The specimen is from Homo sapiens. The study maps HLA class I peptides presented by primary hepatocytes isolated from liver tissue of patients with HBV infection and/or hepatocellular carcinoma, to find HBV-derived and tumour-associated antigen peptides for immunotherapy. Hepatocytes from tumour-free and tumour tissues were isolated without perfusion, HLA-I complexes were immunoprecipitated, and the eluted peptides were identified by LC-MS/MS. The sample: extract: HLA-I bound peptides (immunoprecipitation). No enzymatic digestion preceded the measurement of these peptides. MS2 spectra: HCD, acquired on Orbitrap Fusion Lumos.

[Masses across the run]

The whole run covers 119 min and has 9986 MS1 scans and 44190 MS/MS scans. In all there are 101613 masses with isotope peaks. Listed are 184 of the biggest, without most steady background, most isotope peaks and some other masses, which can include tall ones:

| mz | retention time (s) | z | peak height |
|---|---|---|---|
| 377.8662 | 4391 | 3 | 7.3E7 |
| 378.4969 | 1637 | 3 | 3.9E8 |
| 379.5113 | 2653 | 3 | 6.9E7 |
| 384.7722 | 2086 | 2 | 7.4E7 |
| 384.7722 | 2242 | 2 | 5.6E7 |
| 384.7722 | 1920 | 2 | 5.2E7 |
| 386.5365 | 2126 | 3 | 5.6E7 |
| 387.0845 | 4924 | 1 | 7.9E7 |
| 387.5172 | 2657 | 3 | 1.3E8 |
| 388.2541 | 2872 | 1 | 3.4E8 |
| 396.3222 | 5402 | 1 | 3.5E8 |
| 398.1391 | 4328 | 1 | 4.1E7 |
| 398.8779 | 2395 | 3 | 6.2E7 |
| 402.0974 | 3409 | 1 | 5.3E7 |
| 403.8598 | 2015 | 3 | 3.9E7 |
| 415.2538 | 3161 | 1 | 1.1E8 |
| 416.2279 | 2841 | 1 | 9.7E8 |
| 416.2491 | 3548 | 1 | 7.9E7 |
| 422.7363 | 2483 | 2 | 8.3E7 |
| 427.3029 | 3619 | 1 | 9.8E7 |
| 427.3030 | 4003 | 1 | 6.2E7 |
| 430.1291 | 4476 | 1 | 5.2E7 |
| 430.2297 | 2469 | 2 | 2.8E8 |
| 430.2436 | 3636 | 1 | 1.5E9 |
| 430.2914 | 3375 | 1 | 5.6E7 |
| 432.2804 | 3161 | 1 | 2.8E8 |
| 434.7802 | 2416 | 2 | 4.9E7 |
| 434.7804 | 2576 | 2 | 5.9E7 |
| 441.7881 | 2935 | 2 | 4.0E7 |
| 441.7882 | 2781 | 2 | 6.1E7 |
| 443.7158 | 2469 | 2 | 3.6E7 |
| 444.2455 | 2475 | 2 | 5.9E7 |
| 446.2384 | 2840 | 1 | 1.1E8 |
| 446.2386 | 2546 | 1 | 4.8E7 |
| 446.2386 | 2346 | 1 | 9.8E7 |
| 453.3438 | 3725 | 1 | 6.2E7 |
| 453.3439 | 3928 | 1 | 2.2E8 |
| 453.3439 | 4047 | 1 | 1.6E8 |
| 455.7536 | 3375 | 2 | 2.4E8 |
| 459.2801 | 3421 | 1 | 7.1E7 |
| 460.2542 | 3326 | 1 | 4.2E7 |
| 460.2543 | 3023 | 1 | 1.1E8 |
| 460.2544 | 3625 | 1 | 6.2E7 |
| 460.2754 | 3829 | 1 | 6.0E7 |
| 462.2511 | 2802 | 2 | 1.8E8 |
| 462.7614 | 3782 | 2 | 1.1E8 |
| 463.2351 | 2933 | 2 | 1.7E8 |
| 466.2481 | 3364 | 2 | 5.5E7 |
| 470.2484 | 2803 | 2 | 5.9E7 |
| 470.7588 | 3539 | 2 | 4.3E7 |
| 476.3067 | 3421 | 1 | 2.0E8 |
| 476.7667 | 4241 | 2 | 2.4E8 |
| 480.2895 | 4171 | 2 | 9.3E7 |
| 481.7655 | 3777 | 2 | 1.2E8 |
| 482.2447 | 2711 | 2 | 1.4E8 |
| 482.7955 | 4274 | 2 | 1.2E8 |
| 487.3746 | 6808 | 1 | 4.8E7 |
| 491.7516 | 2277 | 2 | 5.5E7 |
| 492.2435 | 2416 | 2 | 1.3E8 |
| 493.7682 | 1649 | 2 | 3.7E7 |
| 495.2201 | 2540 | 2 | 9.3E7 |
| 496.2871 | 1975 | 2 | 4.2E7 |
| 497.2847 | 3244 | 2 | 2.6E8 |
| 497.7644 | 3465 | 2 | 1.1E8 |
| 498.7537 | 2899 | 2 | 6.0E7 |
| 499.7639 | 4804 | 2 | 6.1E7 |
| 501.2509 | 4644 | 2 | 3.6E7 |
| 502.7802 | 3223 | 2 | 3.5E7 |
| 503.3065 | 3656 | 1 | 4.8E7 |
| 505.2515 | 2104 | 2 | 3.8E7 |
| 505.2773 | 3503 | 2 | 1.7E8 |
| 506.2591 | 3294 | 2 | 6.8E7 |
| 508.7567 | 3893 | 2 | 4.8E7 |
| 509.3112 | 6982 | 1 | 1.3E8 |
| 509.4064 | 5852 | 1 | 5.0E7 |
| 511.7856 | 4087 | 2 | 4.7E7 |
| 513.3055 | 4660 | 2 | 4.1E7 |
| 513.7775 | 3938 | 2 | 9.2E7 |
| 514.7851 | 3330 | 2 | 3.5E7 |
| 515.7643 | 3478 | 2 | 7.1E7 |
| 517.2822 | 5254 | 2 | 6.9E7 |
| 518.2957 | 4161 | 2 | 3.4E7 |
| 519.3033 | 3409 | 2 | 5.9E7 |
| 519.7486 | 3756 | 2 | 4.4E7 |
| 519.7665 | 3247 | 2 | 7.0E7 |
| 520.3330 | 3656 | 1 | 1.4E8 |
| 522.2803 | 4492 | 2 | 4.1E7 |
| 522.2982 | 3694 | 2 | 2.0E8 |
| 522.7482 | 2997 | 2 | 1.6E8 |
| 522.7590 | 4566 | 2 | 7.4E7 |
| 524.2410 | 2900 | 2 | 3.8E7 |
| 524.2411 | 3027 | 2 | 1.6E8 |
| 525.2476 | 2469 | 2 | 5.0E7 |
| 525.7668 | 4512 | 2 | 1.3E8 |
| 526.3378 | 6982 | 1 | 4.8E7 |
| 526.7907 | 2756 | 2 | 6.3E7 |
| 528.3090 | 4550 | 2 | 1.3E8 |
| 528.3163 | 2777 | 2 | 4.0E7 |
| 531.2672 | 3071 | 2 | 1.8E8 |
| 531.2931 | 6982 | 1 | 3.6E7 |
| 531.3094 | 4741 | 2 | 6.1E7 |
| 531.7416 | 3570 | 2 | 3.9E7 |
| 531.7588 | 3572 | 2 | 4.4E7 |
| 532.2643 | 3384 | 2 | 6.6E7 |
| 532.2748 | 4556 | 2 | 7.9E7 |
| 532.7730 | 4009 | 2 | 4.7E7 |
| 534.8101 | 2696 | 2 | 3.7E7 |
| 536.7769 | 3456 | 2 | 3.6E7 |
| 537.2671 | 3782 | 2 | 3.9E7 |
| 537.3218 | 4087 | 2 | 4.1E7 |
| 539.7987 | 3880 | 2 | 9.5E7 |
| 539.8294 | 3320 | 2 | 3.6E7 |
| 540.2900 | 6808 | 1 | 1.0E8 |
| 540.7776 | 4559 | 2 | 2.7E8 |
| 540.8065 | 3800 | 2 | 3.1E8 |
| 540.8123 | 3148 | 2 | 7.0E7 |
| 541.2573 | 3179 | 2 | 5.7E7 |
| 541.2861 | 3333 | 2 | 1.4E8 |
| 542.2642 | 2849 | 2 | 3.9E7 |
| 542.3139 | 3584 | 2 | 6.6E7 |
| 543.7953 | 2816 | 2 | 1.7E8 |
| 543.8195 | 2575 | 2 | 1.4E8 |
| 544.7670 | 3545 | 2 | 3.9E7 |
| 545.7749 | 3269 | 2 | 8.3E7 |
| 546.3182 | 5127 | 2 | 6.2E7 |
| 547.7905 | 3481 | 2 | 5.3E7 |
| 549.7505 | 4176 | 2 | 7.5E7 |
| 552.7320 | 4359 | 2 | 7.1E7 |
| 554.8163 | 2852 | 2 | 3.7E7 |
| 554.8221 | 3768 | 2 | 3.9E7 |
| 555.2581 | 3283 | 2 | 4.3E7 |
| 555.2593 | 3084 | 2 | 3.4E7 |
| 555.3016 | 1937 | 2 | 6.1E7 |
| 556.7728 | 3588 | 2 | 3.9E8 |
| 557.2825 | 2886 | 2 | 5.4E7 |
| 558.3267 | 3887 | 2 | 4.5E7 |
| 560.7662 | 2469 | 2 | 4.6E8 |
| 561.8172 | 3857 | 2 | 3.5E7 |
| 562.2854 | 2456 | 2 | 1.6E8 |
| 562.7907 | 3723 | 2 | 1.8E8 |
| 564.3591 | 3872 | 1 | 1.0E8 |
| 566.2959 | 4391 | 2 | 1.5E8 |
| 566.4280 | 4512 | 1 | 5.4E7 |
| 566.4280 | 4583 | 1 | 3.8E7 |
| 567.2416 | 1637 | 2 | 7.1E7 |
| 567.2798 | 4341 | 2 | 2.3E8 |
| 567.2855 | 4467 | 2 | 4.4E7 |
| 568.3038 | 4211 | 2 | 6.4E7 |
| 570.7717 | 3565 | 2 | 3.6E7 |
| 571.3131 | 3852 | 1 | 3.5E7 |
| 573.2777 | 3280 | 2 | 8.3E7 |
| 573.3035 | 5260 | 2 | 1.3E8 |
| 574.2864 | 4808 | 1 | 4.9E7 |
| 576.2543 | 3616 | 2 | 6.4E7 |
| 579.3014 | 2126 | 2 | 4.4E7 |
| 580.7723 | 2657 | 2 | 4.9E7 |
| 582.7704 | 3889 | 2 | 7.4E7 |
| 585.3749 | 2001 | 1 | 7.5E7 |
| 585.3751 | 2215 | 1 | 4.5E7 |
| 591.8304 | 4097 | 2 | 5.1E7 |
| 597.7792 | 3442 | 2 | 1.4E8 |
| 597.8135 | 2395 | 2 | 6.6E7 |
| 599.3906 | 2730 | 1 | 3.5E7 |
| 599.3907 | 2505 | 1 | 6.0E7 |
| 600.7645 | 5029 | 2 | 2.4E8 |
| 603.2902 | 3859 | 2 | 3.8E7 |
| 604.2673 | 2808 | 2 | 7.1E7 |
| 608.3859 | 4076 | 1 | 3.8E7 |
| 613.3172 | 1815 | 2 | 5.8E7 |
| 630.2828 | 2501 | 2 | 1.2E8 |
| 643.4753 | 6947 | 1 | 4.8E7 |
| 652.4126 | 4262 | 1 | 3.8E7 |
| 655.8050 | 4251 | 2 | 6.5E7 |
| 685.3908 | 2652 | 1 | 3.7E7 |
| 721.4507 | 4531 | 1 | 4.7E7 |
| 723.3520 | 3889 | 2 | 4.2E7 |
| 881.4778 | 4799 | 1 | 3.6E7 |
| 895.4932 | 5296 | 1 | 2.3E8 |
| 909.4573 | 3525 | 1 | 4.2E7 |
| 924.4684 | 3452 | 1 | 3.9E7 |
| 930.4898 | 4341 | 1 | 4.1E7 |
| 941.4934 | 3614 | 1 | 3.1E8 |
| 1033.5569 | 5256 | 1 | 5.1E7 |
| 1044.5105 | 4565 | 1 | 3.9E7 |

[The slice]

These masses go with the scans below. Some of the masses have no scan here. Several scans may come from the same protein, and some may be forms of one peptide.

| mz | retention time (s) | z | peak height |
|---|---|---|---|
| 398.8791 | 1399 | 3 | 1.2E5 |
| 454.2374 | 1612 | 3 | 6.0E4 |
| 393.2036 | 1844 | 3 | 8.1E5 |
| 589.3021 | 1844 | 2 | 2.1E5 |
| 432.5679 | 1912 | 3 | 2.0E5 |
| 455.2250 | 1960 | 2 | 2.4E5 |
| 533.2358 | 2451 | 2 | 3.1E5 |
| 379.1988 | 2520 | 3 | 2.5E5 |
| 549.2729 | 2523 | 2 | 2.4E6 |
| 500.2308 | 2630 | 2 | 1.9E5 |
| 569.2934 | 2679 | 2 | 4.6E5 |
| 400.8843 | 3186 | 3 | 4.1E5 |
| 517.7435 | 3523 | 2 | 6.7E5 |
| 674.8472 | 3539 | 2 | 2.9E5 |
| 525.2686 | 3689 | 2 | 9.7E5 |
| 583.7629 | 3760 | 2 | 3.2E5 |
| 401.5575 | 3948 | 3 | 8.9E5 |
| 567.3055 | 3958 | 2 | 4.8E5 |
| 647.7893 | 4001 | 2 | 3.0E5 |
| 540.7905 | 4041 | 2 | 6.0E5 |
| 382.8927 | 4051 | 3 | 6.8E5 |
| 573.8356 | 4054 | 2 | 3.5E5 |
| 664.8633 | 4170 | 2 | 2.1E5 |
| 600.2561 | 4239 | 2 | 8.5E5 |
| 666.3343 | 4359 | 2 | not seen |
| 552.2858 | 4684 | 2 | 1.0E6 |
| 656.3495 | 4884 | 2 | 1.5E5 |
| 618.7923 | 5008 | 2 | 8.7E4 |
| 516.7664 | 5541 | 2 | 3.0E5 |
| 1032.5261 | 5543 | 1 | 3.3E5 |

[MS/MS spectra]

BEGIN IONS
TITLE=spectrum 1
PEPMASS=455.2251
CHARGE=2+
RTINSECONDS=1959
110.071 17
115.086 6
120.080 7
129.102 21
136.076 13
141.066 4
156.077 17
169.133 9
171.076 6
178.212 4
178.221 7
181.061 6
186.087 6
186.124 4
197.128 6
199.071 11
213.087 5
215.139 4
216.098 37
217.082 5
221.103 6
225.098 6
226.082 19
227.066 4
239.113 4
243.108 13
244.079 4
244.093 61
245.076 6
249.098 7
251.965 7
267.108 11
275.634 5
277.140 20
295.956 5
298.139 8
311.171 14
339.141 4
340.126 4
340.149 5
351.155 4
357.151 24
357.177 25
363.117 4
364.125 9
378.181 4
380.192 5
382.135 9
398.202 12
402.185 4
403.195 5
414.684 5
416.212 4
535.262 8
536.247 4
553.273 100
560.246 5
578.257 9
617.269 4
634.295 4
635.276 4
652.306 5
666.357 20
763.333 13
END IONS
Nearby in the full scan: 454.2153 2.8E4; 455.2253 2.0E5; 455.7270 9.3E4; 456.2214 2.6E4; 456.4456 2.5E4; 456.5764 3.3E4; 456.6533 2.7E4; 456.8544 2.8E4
Peak annotations:
* 156.077 = y1 +H
* 243.108 = y2 +S
* 357.151 = y3 +N
* 553.273 = y5 +PV
* 277.140 = y5++
* 666.357 = y6 +L
* 398.202 = y7++ +E
* 244.093 = b2 +NE
* 357.177 = b3 +L
* 225.098 = y2-H2O
* 339.141 = y3-H2O
* 340.126 = y3-NH3
* 535.262 = y5-H2O
* 536.247 = y5-NH3
* 226.082 = b2-H2O
* 227.066 = b2-NH3
* 340.149 = b3-NH3
* 216.098 = a2
* 169.133 = int. PV-CO
* 197.128 = int. PV
* 311.171 = int. PVN
* 110.071 = imm H
Proposed sequence: NELPVNSH
Reliability: very strong, 99%
Source protein: Ataxin-7 (ATXN7, O15265)

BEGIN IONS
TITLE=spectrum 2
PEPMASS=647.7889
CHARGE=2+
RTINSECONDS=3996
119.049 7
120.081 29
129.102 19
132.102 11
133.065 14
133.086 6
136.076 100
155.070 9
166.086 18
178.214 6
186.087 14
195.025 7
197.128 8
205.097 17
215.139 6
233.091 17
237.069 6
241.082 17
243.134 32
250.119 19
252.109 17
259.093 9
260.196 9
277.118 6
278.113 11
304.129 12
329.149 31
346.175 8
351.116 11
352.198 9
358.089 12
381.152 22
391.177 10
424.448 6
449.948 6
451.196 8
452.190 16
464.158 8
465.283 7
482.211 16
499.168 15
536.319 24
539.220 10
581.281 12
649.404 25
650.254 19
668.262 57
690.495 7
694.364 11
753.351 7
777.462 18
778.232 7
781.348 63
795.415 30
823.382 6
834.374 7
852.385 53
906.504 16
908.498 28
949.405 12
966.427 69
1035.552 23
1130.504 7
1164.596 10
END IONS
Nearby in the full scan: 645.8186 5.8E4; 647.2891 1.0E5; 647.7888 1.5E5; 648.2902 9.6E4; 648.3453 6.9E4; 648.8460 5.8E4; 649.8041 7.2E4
Peak annotations:
* 166.086 = y1 +F
* 329.149 = y2 +Y
* 252.109 = b2 +NH
* 381.152 = b3 +E
* 452.190 = b4 +A
* 539.220 = b5 +S
* 668.262 = b6 +E
* 781.348 = b7 +L
* 391.177 = b7++
* 852.385 = b8 +A
* 966.427 = b9 +N
* 650.254 = b6-H2O
* 834.374 = b8-H2O
* 949.405 = b9-NH3
* 753.351 = a7
* 186.087 = int. AN
* 215.139 = int. EL-CO
* 243.134 = int. EL
* 250.119 = int. NY-CO
* 278.113 = int. NY
* 120.081 = imm F
* 136.076 = imm Y
Proposed sequence: NHEASELANYF
Reliability: very strong, 99%
Source protein: Zinc finger and BTB domain-containing protein 44 (ZBTB44, Q8NCP5)

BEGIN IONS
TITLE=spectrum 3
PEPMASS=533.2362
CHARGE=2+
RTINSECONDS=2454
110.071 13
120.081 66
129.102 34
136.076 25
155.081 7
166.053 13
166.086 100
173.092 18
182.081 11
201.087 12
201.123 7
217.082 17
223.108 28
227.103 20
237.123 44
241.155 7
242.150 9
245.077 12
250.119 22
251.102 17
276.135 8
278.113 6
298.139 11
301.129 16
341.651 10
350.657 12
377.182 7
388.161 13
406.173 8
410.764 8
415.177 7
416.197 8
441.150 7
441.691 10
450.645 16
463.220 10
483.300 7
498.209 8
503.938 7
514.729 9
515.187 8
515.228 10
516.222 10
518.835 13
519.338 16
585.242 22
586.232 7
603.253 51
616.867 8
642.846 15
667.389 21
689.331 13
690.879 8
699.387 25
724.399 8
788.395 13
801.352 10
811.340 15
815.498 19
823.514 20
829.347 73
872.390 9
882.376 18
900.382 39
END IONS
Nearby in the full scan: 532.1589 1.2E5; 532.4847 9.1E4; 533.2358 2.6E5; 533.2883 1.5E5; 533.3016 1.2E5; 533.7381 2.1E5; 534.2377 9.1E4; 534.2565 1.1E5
Peak annotations:
* 166.086 = y1 +F
* 237.123 = y2 +A
* 463.220 = y4 +PE
* 301.129 = b2 +YH
* 388.161 = b3 +S
* 516.222 = b4 +Q
* 603.253 = b5 +S
* 350.657 = b6++ +P
* 829.347 = b7 +E
* 415.177 = b7++
* 900.382 = b8 +A
* 498.209 = b4-H2O
* 585.242 = b5-H2O
* 341.651 = b6-H2O++
* 811.340 = b7-H2O
* 406.173 = b7-H2O++
* 882.376 = b8-H2O
* 441.691 = b8-H2O++
* 801.352 = a7
* 872.390 = a8
* 173.092 = int. EA-CO
* 201.087 = int. EA
* 227.103 = int. PE
* 298.139 = int. PEA
* 110.071 = imm H
* 120.081 = imm F
* 136.076 = imm Y
Proposed sequence: YHSQSPEAF
Reliability: very strong, 99%
Source protein: 2-oxoisovalerate dehydrogenase subunit beta, mitochondrial (BCKDHB, P21953)

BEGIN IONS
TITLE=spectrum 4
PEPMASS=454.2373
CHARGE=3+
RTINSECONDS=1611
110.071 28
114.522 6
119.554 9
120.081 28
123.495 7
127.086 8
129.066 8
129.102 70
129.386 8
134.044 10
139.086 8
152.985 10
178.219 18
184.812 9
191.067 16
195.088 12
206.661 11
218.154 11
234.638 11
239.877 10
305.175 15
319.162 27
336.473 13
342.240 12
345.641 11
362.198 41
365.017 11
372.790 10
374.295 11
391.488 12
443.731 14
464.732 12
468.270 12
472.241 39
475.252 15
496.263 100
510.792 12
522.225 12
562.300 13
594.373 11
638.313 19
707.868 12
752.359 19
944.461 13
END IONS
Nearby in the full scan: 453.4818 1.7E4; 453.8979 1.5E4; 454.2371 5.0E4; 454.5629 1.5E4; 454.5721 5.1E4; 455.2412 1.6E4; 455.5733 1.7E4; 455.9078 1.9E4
Peak annotations:
* 134.044 = y1 +D
* 191.067 = y2 +G
* 319.162 = y3 +K
* 475.252 = y5 +GV
* 638.313 = y6 +Y
* 752.359 = y7 +N
* 496.263 = b4
* 305.175 = b5++ +I
* 362.198 = b6++ +N
* 443.731 = b7++ +Y
* 472.241 = b8++ +G
* 468.270 = a4
* 110.071 = imm H
Proposed sequence: TRTHINYGVKGD
Reliability: very strong, 99%
Source protein: Trifunctional enzyme subunit alpha, mitochondrial (HADHA, P40939)

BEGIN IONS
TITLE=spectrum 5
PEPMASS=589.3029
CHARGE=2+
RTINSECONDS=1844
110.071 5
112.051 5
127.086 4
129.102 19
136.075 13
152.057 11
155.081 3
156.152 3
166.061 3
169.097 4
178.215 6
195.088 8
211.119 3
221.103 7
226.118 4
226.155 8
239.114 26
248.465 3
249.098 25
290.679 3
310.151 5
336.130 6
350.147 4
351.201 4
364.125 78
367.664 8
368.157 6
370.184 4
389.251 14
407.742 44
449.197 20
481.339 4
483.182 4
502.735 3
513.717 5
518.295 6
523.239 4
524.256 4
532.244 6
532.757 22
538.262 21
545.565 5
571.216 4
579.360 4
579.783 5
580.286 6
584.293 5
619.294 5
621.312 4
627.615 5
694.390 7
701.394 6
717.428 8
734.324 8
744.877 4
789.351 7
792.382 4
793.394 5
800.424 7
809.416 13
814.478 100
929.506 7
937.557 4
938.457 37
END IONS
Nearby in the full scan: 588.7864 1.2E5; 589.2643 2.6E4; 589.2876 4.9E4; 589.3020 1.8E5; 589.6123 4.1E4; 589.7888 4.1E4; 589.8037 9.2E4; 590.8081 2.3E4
Peak annotations:
* 389.251 = y3 +TRL
* 518.295 = y4 +E
* 717.428 = y6 +KA
* 814.478 = y7 +P
* 407.742 = y7++
* 929.506 = y8 +D
* 249.098 = b2 +[Gln->pyro-Glu]-QH
* 364.125 = b3 +D
* 789.351 = b7
* 221.103 = a2
* 336.130 = a3
* 226.155 = int. PK
* 350.147 = int. HDP
* 110.071 = imm H
Proposed sequence: [Gln->pyro-Glu]-QHDPKAETRL
Reliability: very strong, 99%
Source protein: Bridge-like lipid transfer protein family member 1 (BLTP1, Q2LD37)

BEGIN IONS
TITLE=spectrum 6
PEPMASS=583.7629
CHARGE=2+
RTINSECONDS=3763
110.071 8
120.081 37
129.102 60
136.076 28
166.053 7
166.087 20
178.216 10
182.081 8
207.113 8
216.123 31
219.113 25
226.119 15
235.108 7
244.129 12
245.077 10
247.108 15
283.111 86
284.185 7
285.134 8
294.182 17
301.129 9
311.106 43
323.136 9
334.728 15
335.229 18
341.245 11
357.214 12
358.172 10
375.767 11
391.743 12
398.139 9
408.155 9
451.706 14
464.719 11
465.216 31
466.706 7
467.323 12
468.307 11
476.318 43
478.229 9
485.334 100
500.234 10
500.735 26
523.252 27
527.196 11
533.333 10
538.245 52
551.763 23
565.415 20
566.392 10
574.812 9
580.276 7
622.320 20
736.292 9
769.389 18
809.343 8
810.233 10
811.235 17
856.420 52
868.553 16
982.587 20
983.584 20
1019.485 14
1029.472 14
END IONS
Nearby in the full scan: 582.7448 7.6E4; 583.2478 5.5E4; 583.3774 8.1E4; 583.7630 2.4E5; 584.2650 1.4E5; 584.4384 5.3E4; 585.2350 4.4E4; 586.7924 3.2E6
Peak annotations:
* 166.087 = y1 +F
* 294.182 = y2 +K
* 523.252 = y4 +ND
* 622.320 = y5 +V
* 769.389 = y6 +F
* 856.420 = y7 +S
* 1019.485 = y8 +Y
* 311.106 = b2 +M[Oxidation]Y
* 398.139 = b3 +S
* 247.108 = b2-CH4SO
* 527.196 = b4-H2O
* 580.276 = b5-CH4SO
* 809.343 = b7-CH4SO
* 283.111 = a2
* 551.763 = precursor-CH4SO++
* 358.172 = int. NDK
* 120.081 = imm F
* 136.076 = imm Y
Proposed sequence: M[Oxidation]YSFVNDKF
Reliability: very strong, 99%
Source protein: Endoribonuclease ZC3H12A (ZC3H12A, Q5D1E8) (or a close relative)

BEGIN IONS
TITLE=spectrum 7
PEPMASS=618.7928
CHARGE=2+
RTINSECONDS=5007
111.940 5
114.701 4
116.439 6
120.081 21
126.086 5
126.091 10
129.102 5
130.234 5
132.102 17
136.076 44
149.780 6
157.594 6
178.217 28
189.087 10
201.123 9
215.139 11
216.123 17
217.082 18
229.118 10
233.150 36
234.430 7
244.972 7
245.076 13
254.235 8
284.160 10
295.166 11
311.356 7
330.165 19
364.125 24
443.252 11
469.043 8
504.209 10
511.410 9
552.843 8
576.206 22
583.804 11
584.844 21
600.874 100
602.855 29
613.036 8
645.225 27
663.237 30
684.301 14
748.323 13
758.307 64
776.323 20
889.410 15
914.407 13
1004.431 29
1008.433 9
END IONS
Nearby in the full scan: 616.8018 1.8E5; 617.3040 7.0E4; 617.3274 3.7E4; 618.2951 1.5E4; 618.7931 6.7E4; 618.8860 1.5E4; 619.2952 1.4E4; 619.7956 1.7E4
Peak annotations:
* 132.102 = y1 +L
* 233.150 = y2 +T
* 364.125 = b3 +[Gln->pyro-Glu]-QHD
* 576.206 = b5 +PD
* 663.237 = b6 +S
* 776.323 = b7 +I
* 889.410 = b8 +L
* 1004.431 = b9 +D
* 215.139 = y2-H2O
* 330.165 = y3-H2O
* 443.252 = y4-H2O
* 645.225 = b6-H2O
* 758.307 = b7-H2O
* 748.323 = a7
Proposed sequence: [Gln->pyro-Glu]-QHDPDSILDTL
Reliability: very strong, 99%
Source protein: Caspase recruitment domain-containing protein 6 (CARD6, Q9BX69)

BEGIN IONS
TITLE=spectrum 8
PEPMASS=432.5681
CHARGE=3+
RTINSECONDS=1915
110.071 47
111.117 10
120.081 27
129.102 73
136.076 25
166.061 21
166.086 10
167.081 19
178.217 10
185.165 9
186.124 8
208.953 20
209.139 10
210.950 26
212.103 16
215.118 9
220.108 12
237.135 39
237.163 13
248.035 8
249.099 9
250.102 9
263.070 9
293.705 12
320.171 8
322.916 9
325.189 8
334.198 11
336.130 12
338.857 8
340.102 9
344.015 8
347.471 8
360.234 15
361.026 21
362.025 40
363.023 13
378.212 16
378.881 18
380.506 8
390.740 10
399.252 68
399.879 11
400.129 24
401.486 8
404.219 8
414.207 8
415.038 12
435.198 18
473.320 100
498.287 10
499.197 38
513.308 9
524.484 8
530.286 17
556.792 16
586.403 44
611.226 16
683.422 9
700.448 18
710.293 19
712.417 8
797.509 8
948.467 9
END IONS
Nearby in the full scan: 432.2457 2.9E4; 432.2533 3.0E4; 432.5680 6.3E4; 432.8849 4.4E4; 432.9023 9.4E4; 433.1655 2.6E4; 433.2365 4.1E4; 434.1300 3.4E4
Peak annotations:
* 473.320 = y4
* 237.163 = y4++
* 586.403 = y5 +I
* 293.705 = y5++
* 700.448 = y6 +N
* 399.252 = y7++ +P
* 530.286 = y9++ +M[Oxidation]D
* 237.135 = b2 +VH
* 499.197 = b4 +M[Oxidation]D
* 250.102 = b4++
* 710.293 = b6 +PN
* 683.422 = y6-NH3
* 390.740 = y7-NH3++
* 498.287 = y9-CH4SO++
* 320.171 = b3-CH4SO
* 435.198 = b4-CH4SO
* 209.139 = a2
* 325.189 = int. PNI
* 400.129 = int. HM[Oxidation]D
* 110.071 = imm H
Proposed sequence: VHM[Oxidation]DPNIGKRL
Reliability: very strong, 99%
Source protein: Bridge-like lipid transfer protein family member 1 (BLTP1, Q2LD37)

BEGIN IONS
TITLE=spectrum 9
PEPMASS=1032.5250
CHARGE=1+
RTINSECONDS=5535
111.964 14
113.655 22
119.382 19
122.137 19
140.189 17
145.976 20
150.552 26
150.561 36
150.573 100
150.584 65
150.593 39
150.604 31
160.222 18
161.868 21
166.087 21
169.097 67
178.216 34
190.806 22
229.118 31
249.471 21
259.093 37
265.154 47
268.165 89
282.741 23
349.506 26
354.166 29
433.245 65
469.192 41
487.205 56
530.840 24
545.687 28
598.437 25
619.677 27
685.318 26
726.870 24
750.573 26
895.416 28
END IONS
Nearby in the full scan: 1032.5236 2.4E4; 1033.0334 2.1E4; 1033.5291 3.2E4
Peak annotations:
* 166.087 = y1 +F
* 265.154 = y2 +V
* 433.245 = y4 +PA
* 259.093 = b2 +EE
* 487.205 = b4 +LD
* 469.192 = b4-H2O
* 268.165 = int. PAV
Proposed sequence: EELDLPAVF
Reliability: very strong, 99%
Source protein: Farnesyl pyrophosphate synthase (FDPS, P14324)

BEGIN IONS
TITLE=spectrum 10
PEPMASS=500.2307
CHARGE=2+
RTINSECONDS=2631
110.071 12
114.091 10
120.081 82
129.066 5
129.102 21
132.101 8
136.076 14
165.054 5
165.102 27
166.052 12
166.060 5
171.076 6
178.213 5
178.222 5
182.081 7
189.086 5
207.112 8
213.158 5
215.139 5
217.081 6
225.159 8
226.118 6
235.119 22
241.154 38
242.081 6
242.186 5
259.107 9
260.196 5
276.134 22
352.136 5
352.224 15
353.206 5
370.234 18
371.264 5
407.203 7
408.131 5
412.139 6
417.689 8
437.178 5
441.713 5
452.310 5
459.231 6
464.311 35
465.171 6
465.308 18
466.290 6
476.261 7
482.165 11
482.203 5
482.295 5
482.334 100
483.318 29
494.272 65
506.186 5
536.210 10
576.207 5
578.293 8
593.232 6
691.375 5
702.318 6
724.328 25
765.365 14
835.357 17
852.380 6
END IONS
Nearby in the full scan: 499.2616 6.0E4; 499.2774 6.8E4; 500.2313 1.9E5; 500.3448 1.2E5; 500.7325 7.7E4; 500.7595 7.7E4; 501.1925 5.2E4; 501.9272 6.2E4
Peak annotations:
* 132.101 = y1 +L
* 494.272 = y5
* 724.328 = y7 +DD
* 852.380 = y8 +Q
* 276.134 = b2 +FQ
* 506.186 = b4 +DD
* 114.091 = y1-H2O
* 835.357 = y8-NH3
* 417.689 = y8-H2O++
* 259.107 = b2-NH3
* 465.171 = int. DDPH
* 110.071 = imm H
* 120.081 = imm F
Proposed sequence: FQDDPHAGL
Reliability: very strong, 99%
Source protein: Zinc finger HIT domain-containing protein 1 (ZNHIT1, O43257)

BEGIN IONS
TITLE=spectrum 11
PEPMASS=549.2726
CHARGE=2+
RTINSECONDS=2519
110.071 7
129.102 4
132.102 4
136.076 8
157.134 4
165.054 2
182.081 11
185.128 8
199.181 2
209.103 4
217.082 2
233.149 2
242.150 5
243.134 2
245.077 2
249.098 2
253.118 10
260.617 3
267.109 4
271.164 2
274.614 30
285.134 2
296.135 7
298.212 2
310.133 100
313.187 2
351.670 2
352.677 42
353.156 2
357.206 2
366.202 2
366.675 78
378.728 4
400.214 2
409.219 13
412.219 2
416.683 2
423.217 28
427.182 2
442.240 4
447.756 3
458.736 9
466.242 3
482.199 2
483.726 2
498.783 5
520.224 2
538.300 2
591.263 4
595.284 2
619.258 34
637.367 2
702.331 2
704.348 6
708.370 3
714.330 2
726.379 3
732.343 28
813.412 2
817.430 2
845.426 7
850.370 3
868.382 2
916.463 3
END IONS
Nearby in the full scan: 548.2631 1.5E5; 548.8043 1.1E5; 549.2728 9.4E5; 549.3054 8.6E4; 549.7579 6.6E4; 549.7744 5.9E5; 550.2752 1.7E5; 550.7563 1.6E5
Peak annotations:
* 182.081 = y1 +Y
* 253.118 = y2 +A
* 366.202 = y3 +I
* 267.109 = b2 +HE
* 274.614 = b5++ +SGH
* 619.258 = b6 +A
* 310.133 = b6++
* 732.343 = b7 +I
* 366.675 = b7++
* 845.426 = b8 +I
* 423.217 = b8++
* 916.463 = b9 +A
* 458.736 = b9++
* 249.098 = b2-H2O
* 714.330 = b7-H2O
* 591.263 = a6
* 704.348 = a7
* 817.430 = a8
* 157.134 = int. AI-CO
* 185.128 = int. AI
* 209.103 = int. HA
* 217.082 = int. ES
* 298.212 = int. AII
* 353.156 = int. SGHA
* 110.071 = imm H
* 136.076 = imm Y
Proposed sequence: HESGHAIIAY
Reliability: very strong, 99%
Source protein: ATP-dependent zinc metalloprotease YME1L1 (YME1L1, Q96TA2)

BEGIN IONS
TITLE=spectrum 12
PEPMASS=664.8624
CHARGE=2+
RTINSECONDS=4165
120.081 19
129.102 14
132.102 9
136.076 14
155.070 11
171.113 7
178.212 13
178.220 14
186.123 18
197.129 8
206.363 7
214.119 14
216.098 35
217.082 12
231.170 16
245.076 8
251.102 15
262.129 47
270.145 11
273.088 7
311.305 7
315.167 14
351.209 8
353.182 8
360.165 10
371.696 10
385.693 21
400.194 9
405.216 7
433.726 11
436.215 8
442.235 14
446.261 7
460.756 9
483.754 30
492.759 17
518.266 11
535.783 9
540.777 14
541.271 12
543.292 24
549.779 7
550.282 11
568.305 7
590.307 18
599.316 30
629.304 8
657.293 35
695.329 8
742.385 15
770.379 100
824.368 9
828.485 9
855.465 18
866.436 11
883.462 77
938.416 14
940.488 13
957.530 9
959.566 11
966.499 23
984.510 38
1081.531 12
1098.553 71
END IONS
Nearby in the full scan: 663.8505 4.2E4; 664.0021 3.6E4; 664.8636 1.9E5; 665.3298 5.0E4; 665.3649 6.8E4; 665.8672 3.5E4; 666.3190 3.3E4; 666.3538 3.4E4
Peak annotations:
* 132.102 = y1 +L
* 231.170 = y2 +V
* 446.261 = y4 +TN
* 400.194 = b3 +QRD
* 657.293 = b5 +EQ
* 770.379 = b6 +L
* 385.693 = b6++
* 883.462 = b7 +L
* 442.235 = b7++
* 984.510 = b8 +T
* 492.759 = b8++
* 1098.553 = b9 +N
* 549.779 = b9++
* 599.316 = b10++ +V
* 866.436 = b7-NH3
* 433.726 = b7-NH3++
* 966.499 = b8-H2O
* 483.754 = b8-H2O++
* 1081.531 = b9-NH3
* 540.777 = b9-H2O++
* 541.271 = b9-NH3++
* 590.307 = b10-H2O++
* 629.304 = a5
* 742.385 = a6
* 855.465 = a7
* 186.123 = int. NV-CO
* 214.119 = int. NV
* 216.098 = int. TN
* 217.082 = int. DE-CO
* 245.076 = int. DE
* 315.167 = int. TNV
Proposed sequence: QRDEQLLTNVL
Reliability: very strong, 99%
Source protein: Cleavage and polyadenylation specificity factor subunit 2 (CPSF2, Q9P2I0)

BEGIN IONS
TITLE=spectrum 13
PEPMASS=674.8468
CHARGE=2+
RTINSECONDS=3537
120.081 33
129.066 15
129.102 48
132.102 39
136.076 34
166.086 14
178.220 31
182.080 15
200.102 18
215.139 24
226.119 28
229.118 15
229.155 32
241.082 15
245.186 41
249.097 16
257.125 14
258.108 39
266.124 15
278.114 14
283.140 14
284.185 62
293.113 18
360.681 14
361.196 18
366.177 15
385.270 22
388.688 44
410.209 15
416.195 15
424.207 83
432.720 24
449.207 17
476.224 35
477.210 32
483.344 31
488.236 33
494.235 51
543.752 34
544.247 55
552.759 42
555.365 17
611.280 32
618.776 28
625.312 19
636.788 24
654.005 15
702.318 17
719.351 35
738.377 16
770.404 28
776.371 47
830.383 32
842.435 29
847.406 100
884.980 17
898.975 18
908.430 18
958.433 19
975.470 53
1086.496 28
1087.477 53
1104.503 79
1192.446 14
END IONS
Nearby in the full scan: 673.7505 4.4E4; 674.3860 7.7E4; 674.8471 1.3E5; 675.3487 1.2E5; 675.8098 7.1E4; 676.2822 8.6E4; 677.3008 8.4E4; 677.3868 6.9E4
Peak annotations:
* 132.102 = y1 +L
* 245.186 = y2 +L
* 266.124 = b2 +QH
* 494.235 = b4 +LD
* 719.351 = b6 +PQ
* 776.371 = b7 +G
* 388.688 = b7++
* 847.406 = b8 +A
* 424.207 = b8++
* 975.470 = b9 +Q
* 488.236 = b9++
* 1104.503 = b10 +E
* 552.759 = b10++
* 249.097 = b2-NH3
* 361.196 = b3-H2O
* 476.224 = b4-H2O
* 477.210 = b4-NH3
* 702.318 = b6-NH3
* 830.383 = b8-NH3
* 958.433 = b9-NH3
* 1086.496 = b10-H2O
* 1087.477 = b10-NH3
* 543.752 = b10-H2O++
* 544.247 = b10-NH3++
* 129.066 = int. GA
* 200.102 = int. AQ
* 226.119 = int. PQ
* 229.118 = int. LD
* 257.125 = int. QGA
* 258.108 = int. QE
* 283.140 = int. PQG
* 366.177 = int. HLD
* 611.280 = int. PQGAQE
Proposed sequence: QHLDPQGAQELL
Reliability: very strong, 99%
Source protein: Integrator complex subunit 4 (INTS4, Q96HW7)

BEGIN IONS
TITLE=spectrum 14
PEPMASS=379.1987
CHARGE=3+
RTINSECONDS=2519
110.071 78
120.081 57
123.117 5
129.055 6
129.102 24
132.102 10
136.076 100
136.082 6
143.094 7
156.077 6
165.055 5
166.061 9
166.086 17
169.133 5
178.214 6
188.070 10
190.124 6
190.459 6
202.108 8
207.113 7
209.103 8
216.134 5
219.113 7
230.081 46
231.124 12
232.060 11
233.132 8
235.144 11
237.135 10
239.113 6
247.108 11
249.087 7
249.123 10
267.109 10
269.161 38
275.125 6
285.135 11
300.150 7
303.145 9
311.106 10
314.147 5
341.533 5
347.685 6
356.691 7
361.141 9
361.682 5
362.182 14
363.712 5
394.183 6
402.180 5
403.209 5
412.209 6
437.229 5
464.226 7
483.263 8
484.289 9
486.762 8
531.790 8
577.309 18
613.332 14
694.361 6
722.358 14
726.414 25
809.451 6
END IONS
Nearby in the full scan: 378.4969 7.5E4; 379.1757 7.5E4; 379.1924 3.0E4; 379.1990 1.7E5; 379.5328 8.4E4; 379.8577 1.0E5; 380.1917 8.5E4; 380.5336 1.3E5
Peak annotations:
* 132.102 = y1 +L
* 269.161 = y2 +H
* 484.289 = y4 +SK
* 613.332 = y5 +E
* 726.414 = y6 +L
* 363.712 = y6++
* 437.229 = y7++ +M[Oxidation]
* 809.451 = y7-CH4SO
* 235.144 = a2
* 110.071 = imm H
* 136.076 = imm Y
Proposed sequence: VYM[Oxidation]LESKHL
Reliability: very strong, 99%
Source protein: Myotubularin-related protein 10 (MTMR10, Q9NXD2)

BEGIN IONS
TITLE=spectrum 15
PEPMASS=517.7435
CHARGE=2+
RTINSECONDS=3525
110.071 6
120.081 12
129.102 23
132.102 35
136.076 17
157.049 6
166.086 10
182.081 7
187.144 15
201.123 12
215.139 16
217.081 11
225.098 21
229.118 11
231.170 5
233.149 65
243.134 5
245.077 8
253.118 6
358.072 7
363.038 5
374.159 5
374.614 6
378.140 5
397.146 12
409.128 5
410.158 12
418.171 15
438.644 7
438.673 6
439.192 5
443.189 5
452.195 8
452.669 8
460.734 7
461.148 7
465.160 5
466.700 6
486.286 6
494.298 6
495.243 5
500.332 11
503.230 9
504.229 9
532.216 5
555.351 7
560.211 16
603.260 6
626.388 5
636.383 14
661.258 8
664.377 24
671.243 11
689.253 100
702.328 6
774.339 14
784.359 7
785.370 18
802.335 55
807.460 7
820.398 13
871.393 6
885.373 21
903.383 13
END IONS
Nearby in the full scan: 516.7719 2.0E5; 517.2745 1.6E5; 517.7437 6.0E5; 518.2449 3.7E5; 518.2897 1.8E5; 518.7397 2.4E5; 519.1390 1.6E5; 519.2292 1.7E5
Peak annotations:
* 132.102 = y1 +I
* 233.149 = y2 +T
* 225.098 = b2 +SH
* 397.146 = b4 +GD
* 560.211 = b5 +Y
* 689.253 = b6 +E
* 802.335 = b7 +I
* 903.383 = b8 +T
* 452.195 = b8++
* 215.139 = y2-H2O
* 671.243 = b6-H2O
* 885.373 = b8-H2O
* 443.189 = b8-H2O++
* 532.216 = a5
* 661.258 = a6
* 774.339 = a7
* 243.134 = int. EI
* 465.160 = int. GDYE
* 110.071 = imm H
* 136.076 = imm Y
Proposed sequence: SHGDYEITI
Reliability: very strong, 99%
Source protein: Leukemia inhibitory factor receptor (LIFR, P42702)

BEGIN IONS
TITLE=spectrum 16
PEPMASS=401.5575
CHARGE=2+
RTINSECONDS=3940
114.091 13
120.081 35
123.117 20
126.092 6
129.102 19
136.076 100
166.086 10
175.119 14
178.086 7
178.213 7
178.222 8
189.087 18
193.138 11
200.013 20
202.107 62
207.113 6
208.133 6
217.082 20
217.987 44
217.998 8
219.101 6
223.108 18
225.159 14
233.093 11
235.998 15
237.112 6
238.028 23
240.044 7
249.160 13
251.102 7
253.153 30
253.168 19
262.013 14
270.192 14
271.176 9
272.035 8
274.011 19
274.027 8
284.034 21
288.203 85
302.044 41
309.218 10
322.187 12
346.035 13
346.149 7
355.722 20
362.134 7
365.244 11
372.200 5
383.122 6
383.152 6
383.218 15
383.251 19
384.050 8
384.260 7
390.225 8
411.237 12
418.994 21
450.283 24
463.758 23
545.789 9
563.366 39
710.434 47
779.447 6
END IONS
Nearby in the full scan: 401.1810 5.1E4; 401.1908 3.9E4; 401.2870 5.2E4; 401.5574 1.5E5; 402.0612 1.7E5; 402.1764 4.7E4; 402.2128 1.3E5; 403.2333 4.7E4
Peak annotations: no ion series assigned
Proposed sequence: unknown

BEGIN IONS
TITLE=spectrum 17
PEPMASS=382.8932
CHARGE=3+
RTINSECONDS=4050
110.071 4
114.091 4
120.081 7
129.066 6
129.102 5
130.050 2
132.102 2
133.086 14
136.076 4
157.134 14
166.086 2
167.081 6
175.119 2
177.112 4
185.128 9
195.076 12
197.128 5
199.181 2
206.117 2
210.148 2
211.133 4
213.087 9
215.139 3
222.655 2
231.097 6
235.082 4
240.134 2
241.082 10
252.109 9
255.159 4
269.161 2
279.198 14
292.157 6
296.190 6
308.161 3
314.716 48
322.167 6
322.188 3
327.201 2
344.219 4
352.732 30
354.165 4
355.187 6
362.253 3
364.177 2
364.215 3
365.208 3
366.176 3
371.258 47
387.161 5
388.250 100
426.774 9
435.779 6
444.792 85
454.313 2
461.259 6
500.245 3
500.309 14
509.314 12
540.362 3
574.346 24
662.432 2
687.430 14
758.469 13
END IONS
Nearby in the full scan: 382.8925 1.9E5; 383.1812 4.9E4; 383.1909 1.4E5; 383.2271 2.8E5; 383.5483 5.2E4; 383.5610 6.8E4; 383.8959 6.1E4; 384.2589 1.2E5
Peak annotations:
* 166.086 = y1 +F
* 322.188 = y2 +R
* 296.190 = y4++ +LR
* 352.732 = y5++ +L
* 388.250 = y6++ +A
* 444.792 = y7++ +L
* 509.314 = y8++ +E
* 461.259 = y3-NH3
* 574.346 = y4-NH3
* 687.430 = y5-NH3
* 344.219 = y5-NH3++
* 758.469 = y6-NH3
* 500.309 = y8-H2O++
* 241.082 = b2-H2O
* 354.165 = b3-H2O
* 231.097 = a2
* 157.134 = int. LA-CO
* 185.128 = int. LA
* 454.313 = int. ALLR
* 120.081 = imm F
Proposed sequence: EELALLRRF
Reliability: very strong, 99%
Source protein: Tumor necrosis factor alpha-induced protein 8-like protein 1 (TNFAIP8L1, Q8WVP5)

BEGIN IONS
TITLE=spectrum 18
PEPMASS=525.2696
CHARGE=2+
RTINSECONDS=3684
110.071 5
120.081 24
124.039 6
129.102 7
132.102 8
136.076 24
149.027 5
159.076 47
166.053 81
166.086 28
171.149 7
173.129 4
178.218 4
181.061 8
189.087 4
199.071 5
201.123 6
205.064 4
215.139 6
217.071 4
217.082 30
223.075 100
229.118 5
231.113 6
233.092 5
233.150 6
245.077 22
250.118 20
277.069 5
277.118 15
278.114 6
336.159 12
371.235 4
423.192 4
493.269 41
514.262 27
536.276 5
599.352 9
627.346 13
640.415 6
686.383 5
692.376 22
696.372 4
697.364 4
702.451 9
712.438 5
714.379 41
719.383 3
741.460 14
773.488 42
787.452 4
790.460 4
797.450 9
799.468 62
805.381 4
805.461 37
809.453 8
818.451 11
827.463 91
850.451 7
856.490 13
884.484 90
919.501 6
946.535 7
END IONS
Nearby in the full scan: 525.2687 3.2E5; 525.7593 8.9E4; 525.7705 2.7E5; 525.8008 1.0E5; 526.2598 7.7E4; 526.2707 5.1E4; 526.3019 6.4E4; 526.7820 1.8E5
Peak annotations:
* 166.053 = y1 +M[Oxidation]
* 223.075 = y2 +G
* 336.159 = y3 +L
* 423.192 = y4 +S
* 536.276 = y5 +I
* 692.376 = y6 +R
* 805.461 = y7 +L
* 245.077 = b2 +DE
* 514.262 = b4 +LR
* 627.346 = b5 +I
* 714.379 = b6 +S
* 827.463 = b7 +L
* 884.484 = b8 +G
* 159.076 = y2-CH4SO
* 205.064 = y2-H2O
* 741.460 = y7-CH4SO
* 787.452 = y7-H2O
* 696.372 = b6-H2O
* 809.453 = b7-H2O
* 217.082 = a2
* 599.352 = a5
* 686.383 = a6
* 799.468 = a7
* 856.490 = a8
* 493.269 = precursor-CH4SO++
* 173.129 = int. IS-CO
* 201.123 = int. IS
Proposed sequence: DELRISLGM[Oxidation]
Reliability: very strong, 99%
Source protein: Splicing factor 3B subunit 2 (SF3B2, Q13435)
Apparently also in the isolation window: NYATRIVTL, charge 2, m/z 525.80; its peaks: y1 132.102, y2 233.150, b2 278.114, y6 702.451, b6 719.383, y7 773.488, b7 818.451, b8 919.501

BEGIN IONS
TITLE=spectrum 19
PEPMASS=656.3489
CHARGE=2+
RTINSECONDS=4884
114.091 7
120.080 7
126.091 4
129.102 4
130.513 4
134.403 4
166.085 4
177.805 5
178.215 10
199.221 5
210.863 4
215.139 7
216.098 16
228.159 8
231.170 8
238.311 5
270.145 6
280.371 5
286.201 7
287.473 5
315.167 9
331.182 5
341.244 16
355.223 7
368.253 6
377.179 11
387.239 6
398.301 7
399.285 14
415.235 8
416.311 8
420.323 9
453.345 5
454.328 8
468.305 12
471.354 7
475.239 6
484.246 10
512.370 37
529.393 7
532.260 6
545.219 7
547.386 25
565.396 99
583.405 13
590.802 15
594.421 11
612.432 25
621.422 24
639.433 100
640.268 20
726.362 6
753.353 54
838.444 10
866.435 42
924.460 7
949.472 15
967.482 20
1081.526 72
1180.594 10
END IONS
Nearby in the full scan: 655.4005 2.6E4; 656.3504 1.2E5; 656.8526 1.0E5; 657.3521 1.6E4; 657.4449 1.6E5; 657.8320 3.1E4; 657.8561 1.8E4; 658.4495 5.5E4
Relative to scan 12, the neutral mass is about 17.03 Da lighter. Shared peaks include scan 12's y2. Moved by the same mass, divided by the ion's charge: scan 12's b5 to 640.268, b6 to 753.353, b6++ to 377.179, b7 to 866.435, b8 to 967.482.
Peak annotations:
* 231.170 = y2 +VL
* 640.268 = b5
* 753.353 = b6 +L
* 377.179 = b6++
* 866.435 = b7 +L
* 967.482 = b8 +T
* 484.246 = b8++
* 1081.526 = b9 +N
* 1180.594 = b10 +V
* 590.802 = b10++
* 114.091 = y1-H2O
* 949.472 = b8-H2O
* 475.239 = b8-H2O++
* 532.260 = b9-H2O++
* 838.444 = a7
* 315.167 = int. TNV
Proposed sequence: [Gln->pyro-Glu]-QRDEQLLTNVL
Reliability: very strong, 99%
Source protein: Cleavage and polyadenylation specificity factor subunit 2 (CPSF2, Q9P2I0)

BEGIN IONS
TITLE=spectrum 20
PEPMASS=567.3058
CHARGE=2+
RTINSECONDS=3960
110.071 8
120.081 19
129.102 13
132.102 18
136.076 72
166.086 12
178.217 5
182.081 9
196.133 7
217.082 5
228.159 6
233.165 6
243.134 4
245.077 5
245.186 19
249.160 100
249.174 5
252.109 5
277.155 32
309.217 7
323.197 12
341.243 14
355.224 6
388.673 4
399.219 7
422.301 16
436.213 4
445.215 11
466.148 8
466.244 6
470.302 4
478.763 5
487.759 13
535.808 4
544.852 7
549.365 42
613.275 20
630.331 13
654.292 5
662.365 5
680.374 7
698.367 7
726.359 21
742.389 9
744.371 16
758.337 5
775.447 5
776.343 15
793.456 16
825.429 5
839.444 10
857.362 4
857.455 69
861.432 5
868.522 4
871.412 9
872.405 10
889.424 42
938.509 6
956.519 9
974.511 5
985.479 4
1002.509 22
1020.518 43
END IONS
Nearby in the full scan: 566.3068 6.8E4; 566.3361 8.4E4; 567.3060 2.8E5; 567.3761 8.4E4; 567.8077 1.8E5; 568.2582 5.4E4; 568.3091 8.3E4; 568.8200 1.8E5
Peak annotations:
* 132.102 = y1 +L
* 245.186 = y2 +L
* 630.331 = y5 +HTM[Oxidation]
* 744.371 = y6 +N
* 857.455 = y7 +L
* 1020.518 = y8 +Y
* 277.155 = b2 +IY
* 742.389 = b6
* 889.424 = b7 +M[Oxidation]
* 445.215 = b7++
* 1002.509 = b8 +L
* 680.374 = y6-CH4SO
* 726.359 = y6-H2O
* 793.456 = y7-CH4SO
* 839.444 = y7-H2O
* 956.519 = y8-CH4SO
* 825.429 = b7-CH4SO
* 871.412 = b7-H2O
* 872.405 = b7-NH3
* 436.213 = b7-H2O++
* 938.509 = b8-CH4SO
* 985.479 = b8-NH3
* 249.160 = a2
* 861.432 = a7
* 974.511 = a8
* 252.109 = int. NH
* 466.244 = int. LNHT
* 110.071 = imm H
* 136.076 = imm Y
Proposed sequence: IYLNHTM[Oxidation]LL
Reliability: very strong, 99%
Source protein: eIF-2-alpha kinase GCN2 (EIF2AK4, Q9P2K8)

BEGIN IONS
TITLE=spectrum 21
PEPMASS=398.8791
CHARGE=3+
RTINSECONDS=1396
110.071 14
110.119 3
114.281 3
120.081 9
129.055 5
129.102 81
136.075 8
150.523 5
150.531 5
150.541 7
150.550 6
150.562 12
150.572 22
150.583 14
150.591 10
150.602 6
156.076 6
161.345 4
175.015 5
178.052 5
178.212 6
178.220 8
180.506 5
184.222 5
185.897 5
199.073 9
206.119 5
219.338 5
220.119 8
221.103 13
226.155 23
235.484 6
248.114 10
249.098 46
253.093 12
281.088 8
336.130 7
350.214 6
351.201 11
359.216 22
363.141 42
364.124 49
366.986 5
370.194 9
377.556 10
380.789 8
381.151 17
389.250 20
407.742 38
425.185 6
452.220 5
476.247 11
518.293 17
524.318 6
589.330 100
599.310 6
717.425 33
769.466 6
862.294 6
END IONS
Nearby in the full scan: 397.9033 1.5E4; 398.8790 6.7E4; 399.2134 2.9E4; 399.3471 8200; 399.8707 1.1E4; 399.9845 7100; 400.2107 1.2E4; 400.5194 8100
Relative to scan 5, this peptide measures about 17.02 Da heavier. The peaks in common include that scan's y3, y4, y6 and y7++. Moved by the same mass: that scan's b3 to 381.151.
Peak annotations:
* 389.250 = y3 +TRL
* 518.293 = y4 +E
* 589.330 = y5 +A
* 717.425 = y6 +K
* 359.216 = y6++
* 407.742 = y7++ +P
* 381.151 = b3 +QHD
* 350.214 = y6-H2O++
* 248.114 = b2-H2O
* 249.098 = b2-NH3
* 363.141 = b3-H2O
* 364.124 = b3-NH3
* 226.155 = int. PK
* 253.093 = int. HD
* 110.071 = imm H
Proposed sequence: QHDPKAETRL
Reliability: very strong, 99%
Source protein: Bridge-like lipid transfer protein family member 1 (BLTP1, Q2LD37)

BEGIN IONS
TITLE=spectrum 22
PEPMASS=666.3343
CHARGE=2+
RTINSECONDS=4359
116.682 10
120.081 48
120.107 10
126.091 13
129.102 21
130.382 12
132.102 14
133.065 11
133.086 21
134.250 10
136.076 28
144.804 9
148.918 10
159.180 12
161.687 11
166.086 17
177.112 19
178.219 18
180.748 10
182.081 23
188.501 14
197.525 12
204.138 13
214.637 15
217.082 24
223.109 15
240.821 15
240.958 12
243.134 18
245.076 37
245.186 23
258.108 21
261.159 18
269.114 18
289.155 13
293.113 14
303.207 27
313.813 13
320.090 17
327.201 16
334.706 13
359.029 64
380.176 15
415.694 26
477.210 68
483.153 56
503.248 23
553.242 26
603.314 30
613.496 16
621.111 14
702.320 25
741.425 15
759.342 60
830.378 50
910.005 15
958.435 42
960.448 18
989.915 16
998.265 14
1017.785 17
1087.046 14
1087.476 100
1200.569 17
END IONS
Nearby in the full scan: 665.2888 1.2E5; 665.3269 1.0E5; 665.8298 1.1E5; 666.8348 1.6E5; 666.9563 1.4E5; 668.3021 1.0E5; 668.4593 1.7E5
Relative to scan 13, this peptide measures about 17.03 Da lighter. Shared peaks include scan 13's y1 and y2. Moved by the same mass, divided by the ion's charge: scan 13's b4 to 477.210, b6 to 702.320, b7 to 759.342, b7++ to 380.176, b8 to 830.378.
Peak annotations:
* 132.102 = y1 +L
* 245.186 = y2 +L
* 477.210 = b4
* 702.320 = b6 +PQ
* 759.342 = b7 +G
* 380.176 = b7++
* 830.378 = b8 +A
* 415.694 = b8++
* 958.435 = b9 +Q
* 1087.476 = b10 +E
* 1200.569 = b11 +L
Proposed sequence: [Gln->pyro-Glu]-QHLDPQGAQELL
Reliability: very strong, 99%
Source protein: Integrator complex subunit 4 (INTS4, Q96HW7)

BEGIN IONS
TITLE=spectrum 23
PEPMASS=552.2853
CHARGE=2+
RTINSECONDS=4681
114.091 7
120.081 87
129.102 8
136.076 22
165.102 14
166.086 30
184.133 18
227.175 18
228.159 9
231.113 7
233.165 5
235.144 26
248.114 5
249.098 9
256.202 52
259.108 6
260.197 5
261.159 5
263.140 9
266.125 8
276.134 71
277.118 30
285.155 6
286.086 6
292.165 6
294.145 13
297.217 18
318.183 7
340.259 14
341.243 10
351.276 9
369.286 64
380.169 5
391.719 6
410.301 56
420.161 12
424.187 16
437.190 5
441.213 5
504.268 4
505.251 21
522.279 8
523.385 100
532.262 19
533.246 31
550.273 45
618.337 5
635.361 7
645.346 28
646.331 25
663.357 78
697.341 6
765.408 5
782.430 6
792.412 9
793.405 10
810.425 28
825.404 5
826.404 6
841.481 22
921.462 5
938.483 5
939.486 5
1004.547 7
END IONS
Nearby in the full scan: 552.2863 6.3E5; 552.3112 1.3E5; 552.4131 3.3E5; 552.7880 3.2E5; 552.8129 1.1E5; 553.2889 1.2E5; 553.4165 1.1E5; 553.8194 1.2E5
Peak annotations:
* 166.086 = y1 +F
* 294.145 = y2 +Q
* 441.213 = y3 +F
* 266.125 = b2 +QH
* 380.169 = b3 +N
* 437.190 = b4 +G
* 550.273 = b5 +I
* 663.357 = b6 +I
* 810.425 = b7 +F
* 938.483 = b8 +Q
* 276.134 = y2-H2O
* 277.118 = y2-NH3
* 424.187 = y3-NH3
* 248.114 = b2-H2O
* 249.098 = b2-NH3
* 420.161 = b4-NH3
* 532.262 = b5-H2O
* 533.246 = b5-NH3
* 645.346 = b6-H2O
* 646.331 = b6-NH3
* 792.412 = b7-H2O
* 793.405 = b7-NH3
* 921.462 = b8-NH3
* 522.279 = a5
* 635.361 = a6
* 782.430 = a7
* 227.175 = int. II
* 233.165 = int. IF-CO
* 261.159 = int. IF
* 285.155 = int. NGI
* 120.081 = imm F
* 939.486 = b8 iso1
Proposed sequence: QHNGIIFQF
Reliability: very strong, 99%
Source protein: eIF-2-alpha kinase GCN2 (EIF2AK4, Q9P2K8)

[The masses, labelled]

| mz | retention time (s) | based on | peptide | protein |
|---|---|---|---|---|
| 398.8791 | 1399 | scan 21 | QHDPKAETRL | BLTP1 |
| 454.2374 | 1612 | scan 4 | TRTHINYGVKGD | HADHA |
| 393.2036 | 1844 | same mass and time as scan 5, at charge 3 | [Gln->pyro-Glu]-QHDPKAETRL | BLTP1 |
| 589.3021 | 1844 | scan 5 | [Gln->pyro-Glu]-QHDPKAETRL | BLTP1 |
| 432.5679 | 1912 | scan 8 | VHM[Oxidation]DPNIGKRL | BLTP1 |
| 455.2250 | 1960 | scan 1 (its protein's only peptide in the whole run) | NELPVNSH | ATXN7 (rests on one peptide) |
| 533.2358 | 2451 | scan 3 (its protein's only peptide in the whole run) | YHSQSPEAF | BCKDHB (rests on one peptide) |
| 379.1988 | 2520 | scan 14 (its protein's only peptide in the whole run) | VYM[Oxidation]LESKHL | MTMR10 (rests on one peptide) |
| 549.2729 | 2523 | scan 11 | HESGHAIIAY | YME1L1 |
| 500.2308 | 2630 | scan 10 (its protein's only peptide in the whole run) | FQDDPHAGL | ZNHIT1 (rests on one peptide) |
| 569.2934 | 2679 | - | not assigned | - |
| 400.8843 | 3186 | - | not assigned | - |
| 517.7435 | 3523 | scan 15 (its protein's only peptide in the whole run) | SHGDYEITI | LIFR (rests on one peptide) |
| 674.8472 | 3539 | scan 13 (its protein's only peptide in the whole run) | QHLDPQGAQELL | INTS4 (rests on one peptide) |
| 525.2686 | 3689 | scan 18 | DELRISLGM[Oxidation] | SF3B2 |
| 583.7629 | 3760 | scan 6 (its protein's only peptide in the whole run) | M[Oxidation]YSFVNDKF | ZC3H12A (or a close relative) (rests on one peptide) |
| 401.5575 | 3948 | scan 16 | not assigned | - |
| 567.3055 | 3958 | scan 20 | IYLNHTM[Oxidation]LL | EIF2AK4 |
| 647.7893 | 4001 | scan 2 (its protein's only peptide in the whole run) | NHEASELANYF | ZBTB44 (rests on one peptide) |
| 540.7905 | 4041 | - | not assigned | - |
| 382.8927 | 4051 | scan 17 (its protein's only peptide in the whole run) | EELALLRRF | TNFAIP8L1 (rests on one peptide) |
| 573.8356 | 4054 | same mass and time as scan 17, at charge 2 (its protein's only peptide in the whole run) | EELALLRRF | TNFAIP8L1 (rests on one peptide) |
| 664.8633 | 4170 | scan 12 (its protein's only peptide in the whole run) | QRDEQLLTNVL | CPSF2 (rests on one peptide) |
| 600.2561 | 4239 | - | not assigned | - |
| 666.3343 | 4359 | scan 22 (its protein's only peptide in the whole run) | [Gln->pyro-Glu]-QHLDPQGAQELL | INTS4 (rests on one peptide) |
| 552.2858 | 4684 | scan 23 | QHNGIIFQF | EIF2AK4 |
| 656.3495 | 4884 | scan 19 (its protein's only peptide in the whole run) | [Gln->pyro-Glu]-QRDEQLLTNVL | CPSF2 (rests on one peptide) |
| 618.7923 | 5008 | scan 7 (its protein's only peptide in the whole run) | [Gln->pyro-Glu]-QHDPDSILDTL | CARD6 (rests on one peptide) |
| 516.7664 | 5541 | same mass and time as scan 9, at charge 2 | EELDLPAVF | FDPS |
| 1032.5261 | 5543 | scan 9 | EELDLPAVF | FDPS |

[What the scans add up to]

- Scans 5, 8 and 21: 2 peptides of Bridge-like lipid transfer protein family member 1 (BLTP1, Q2LD37). These scans cover residues 118-127 and 3458-3468 of its 5005 residues.
- Scans 20 and 23: 2 peptides of eIF-2-alpha kinase GCN2 (EIF2AK4, Q9P2K8). These scans cover residues 1198-1206 and 1323-1331 of its 1649 residues.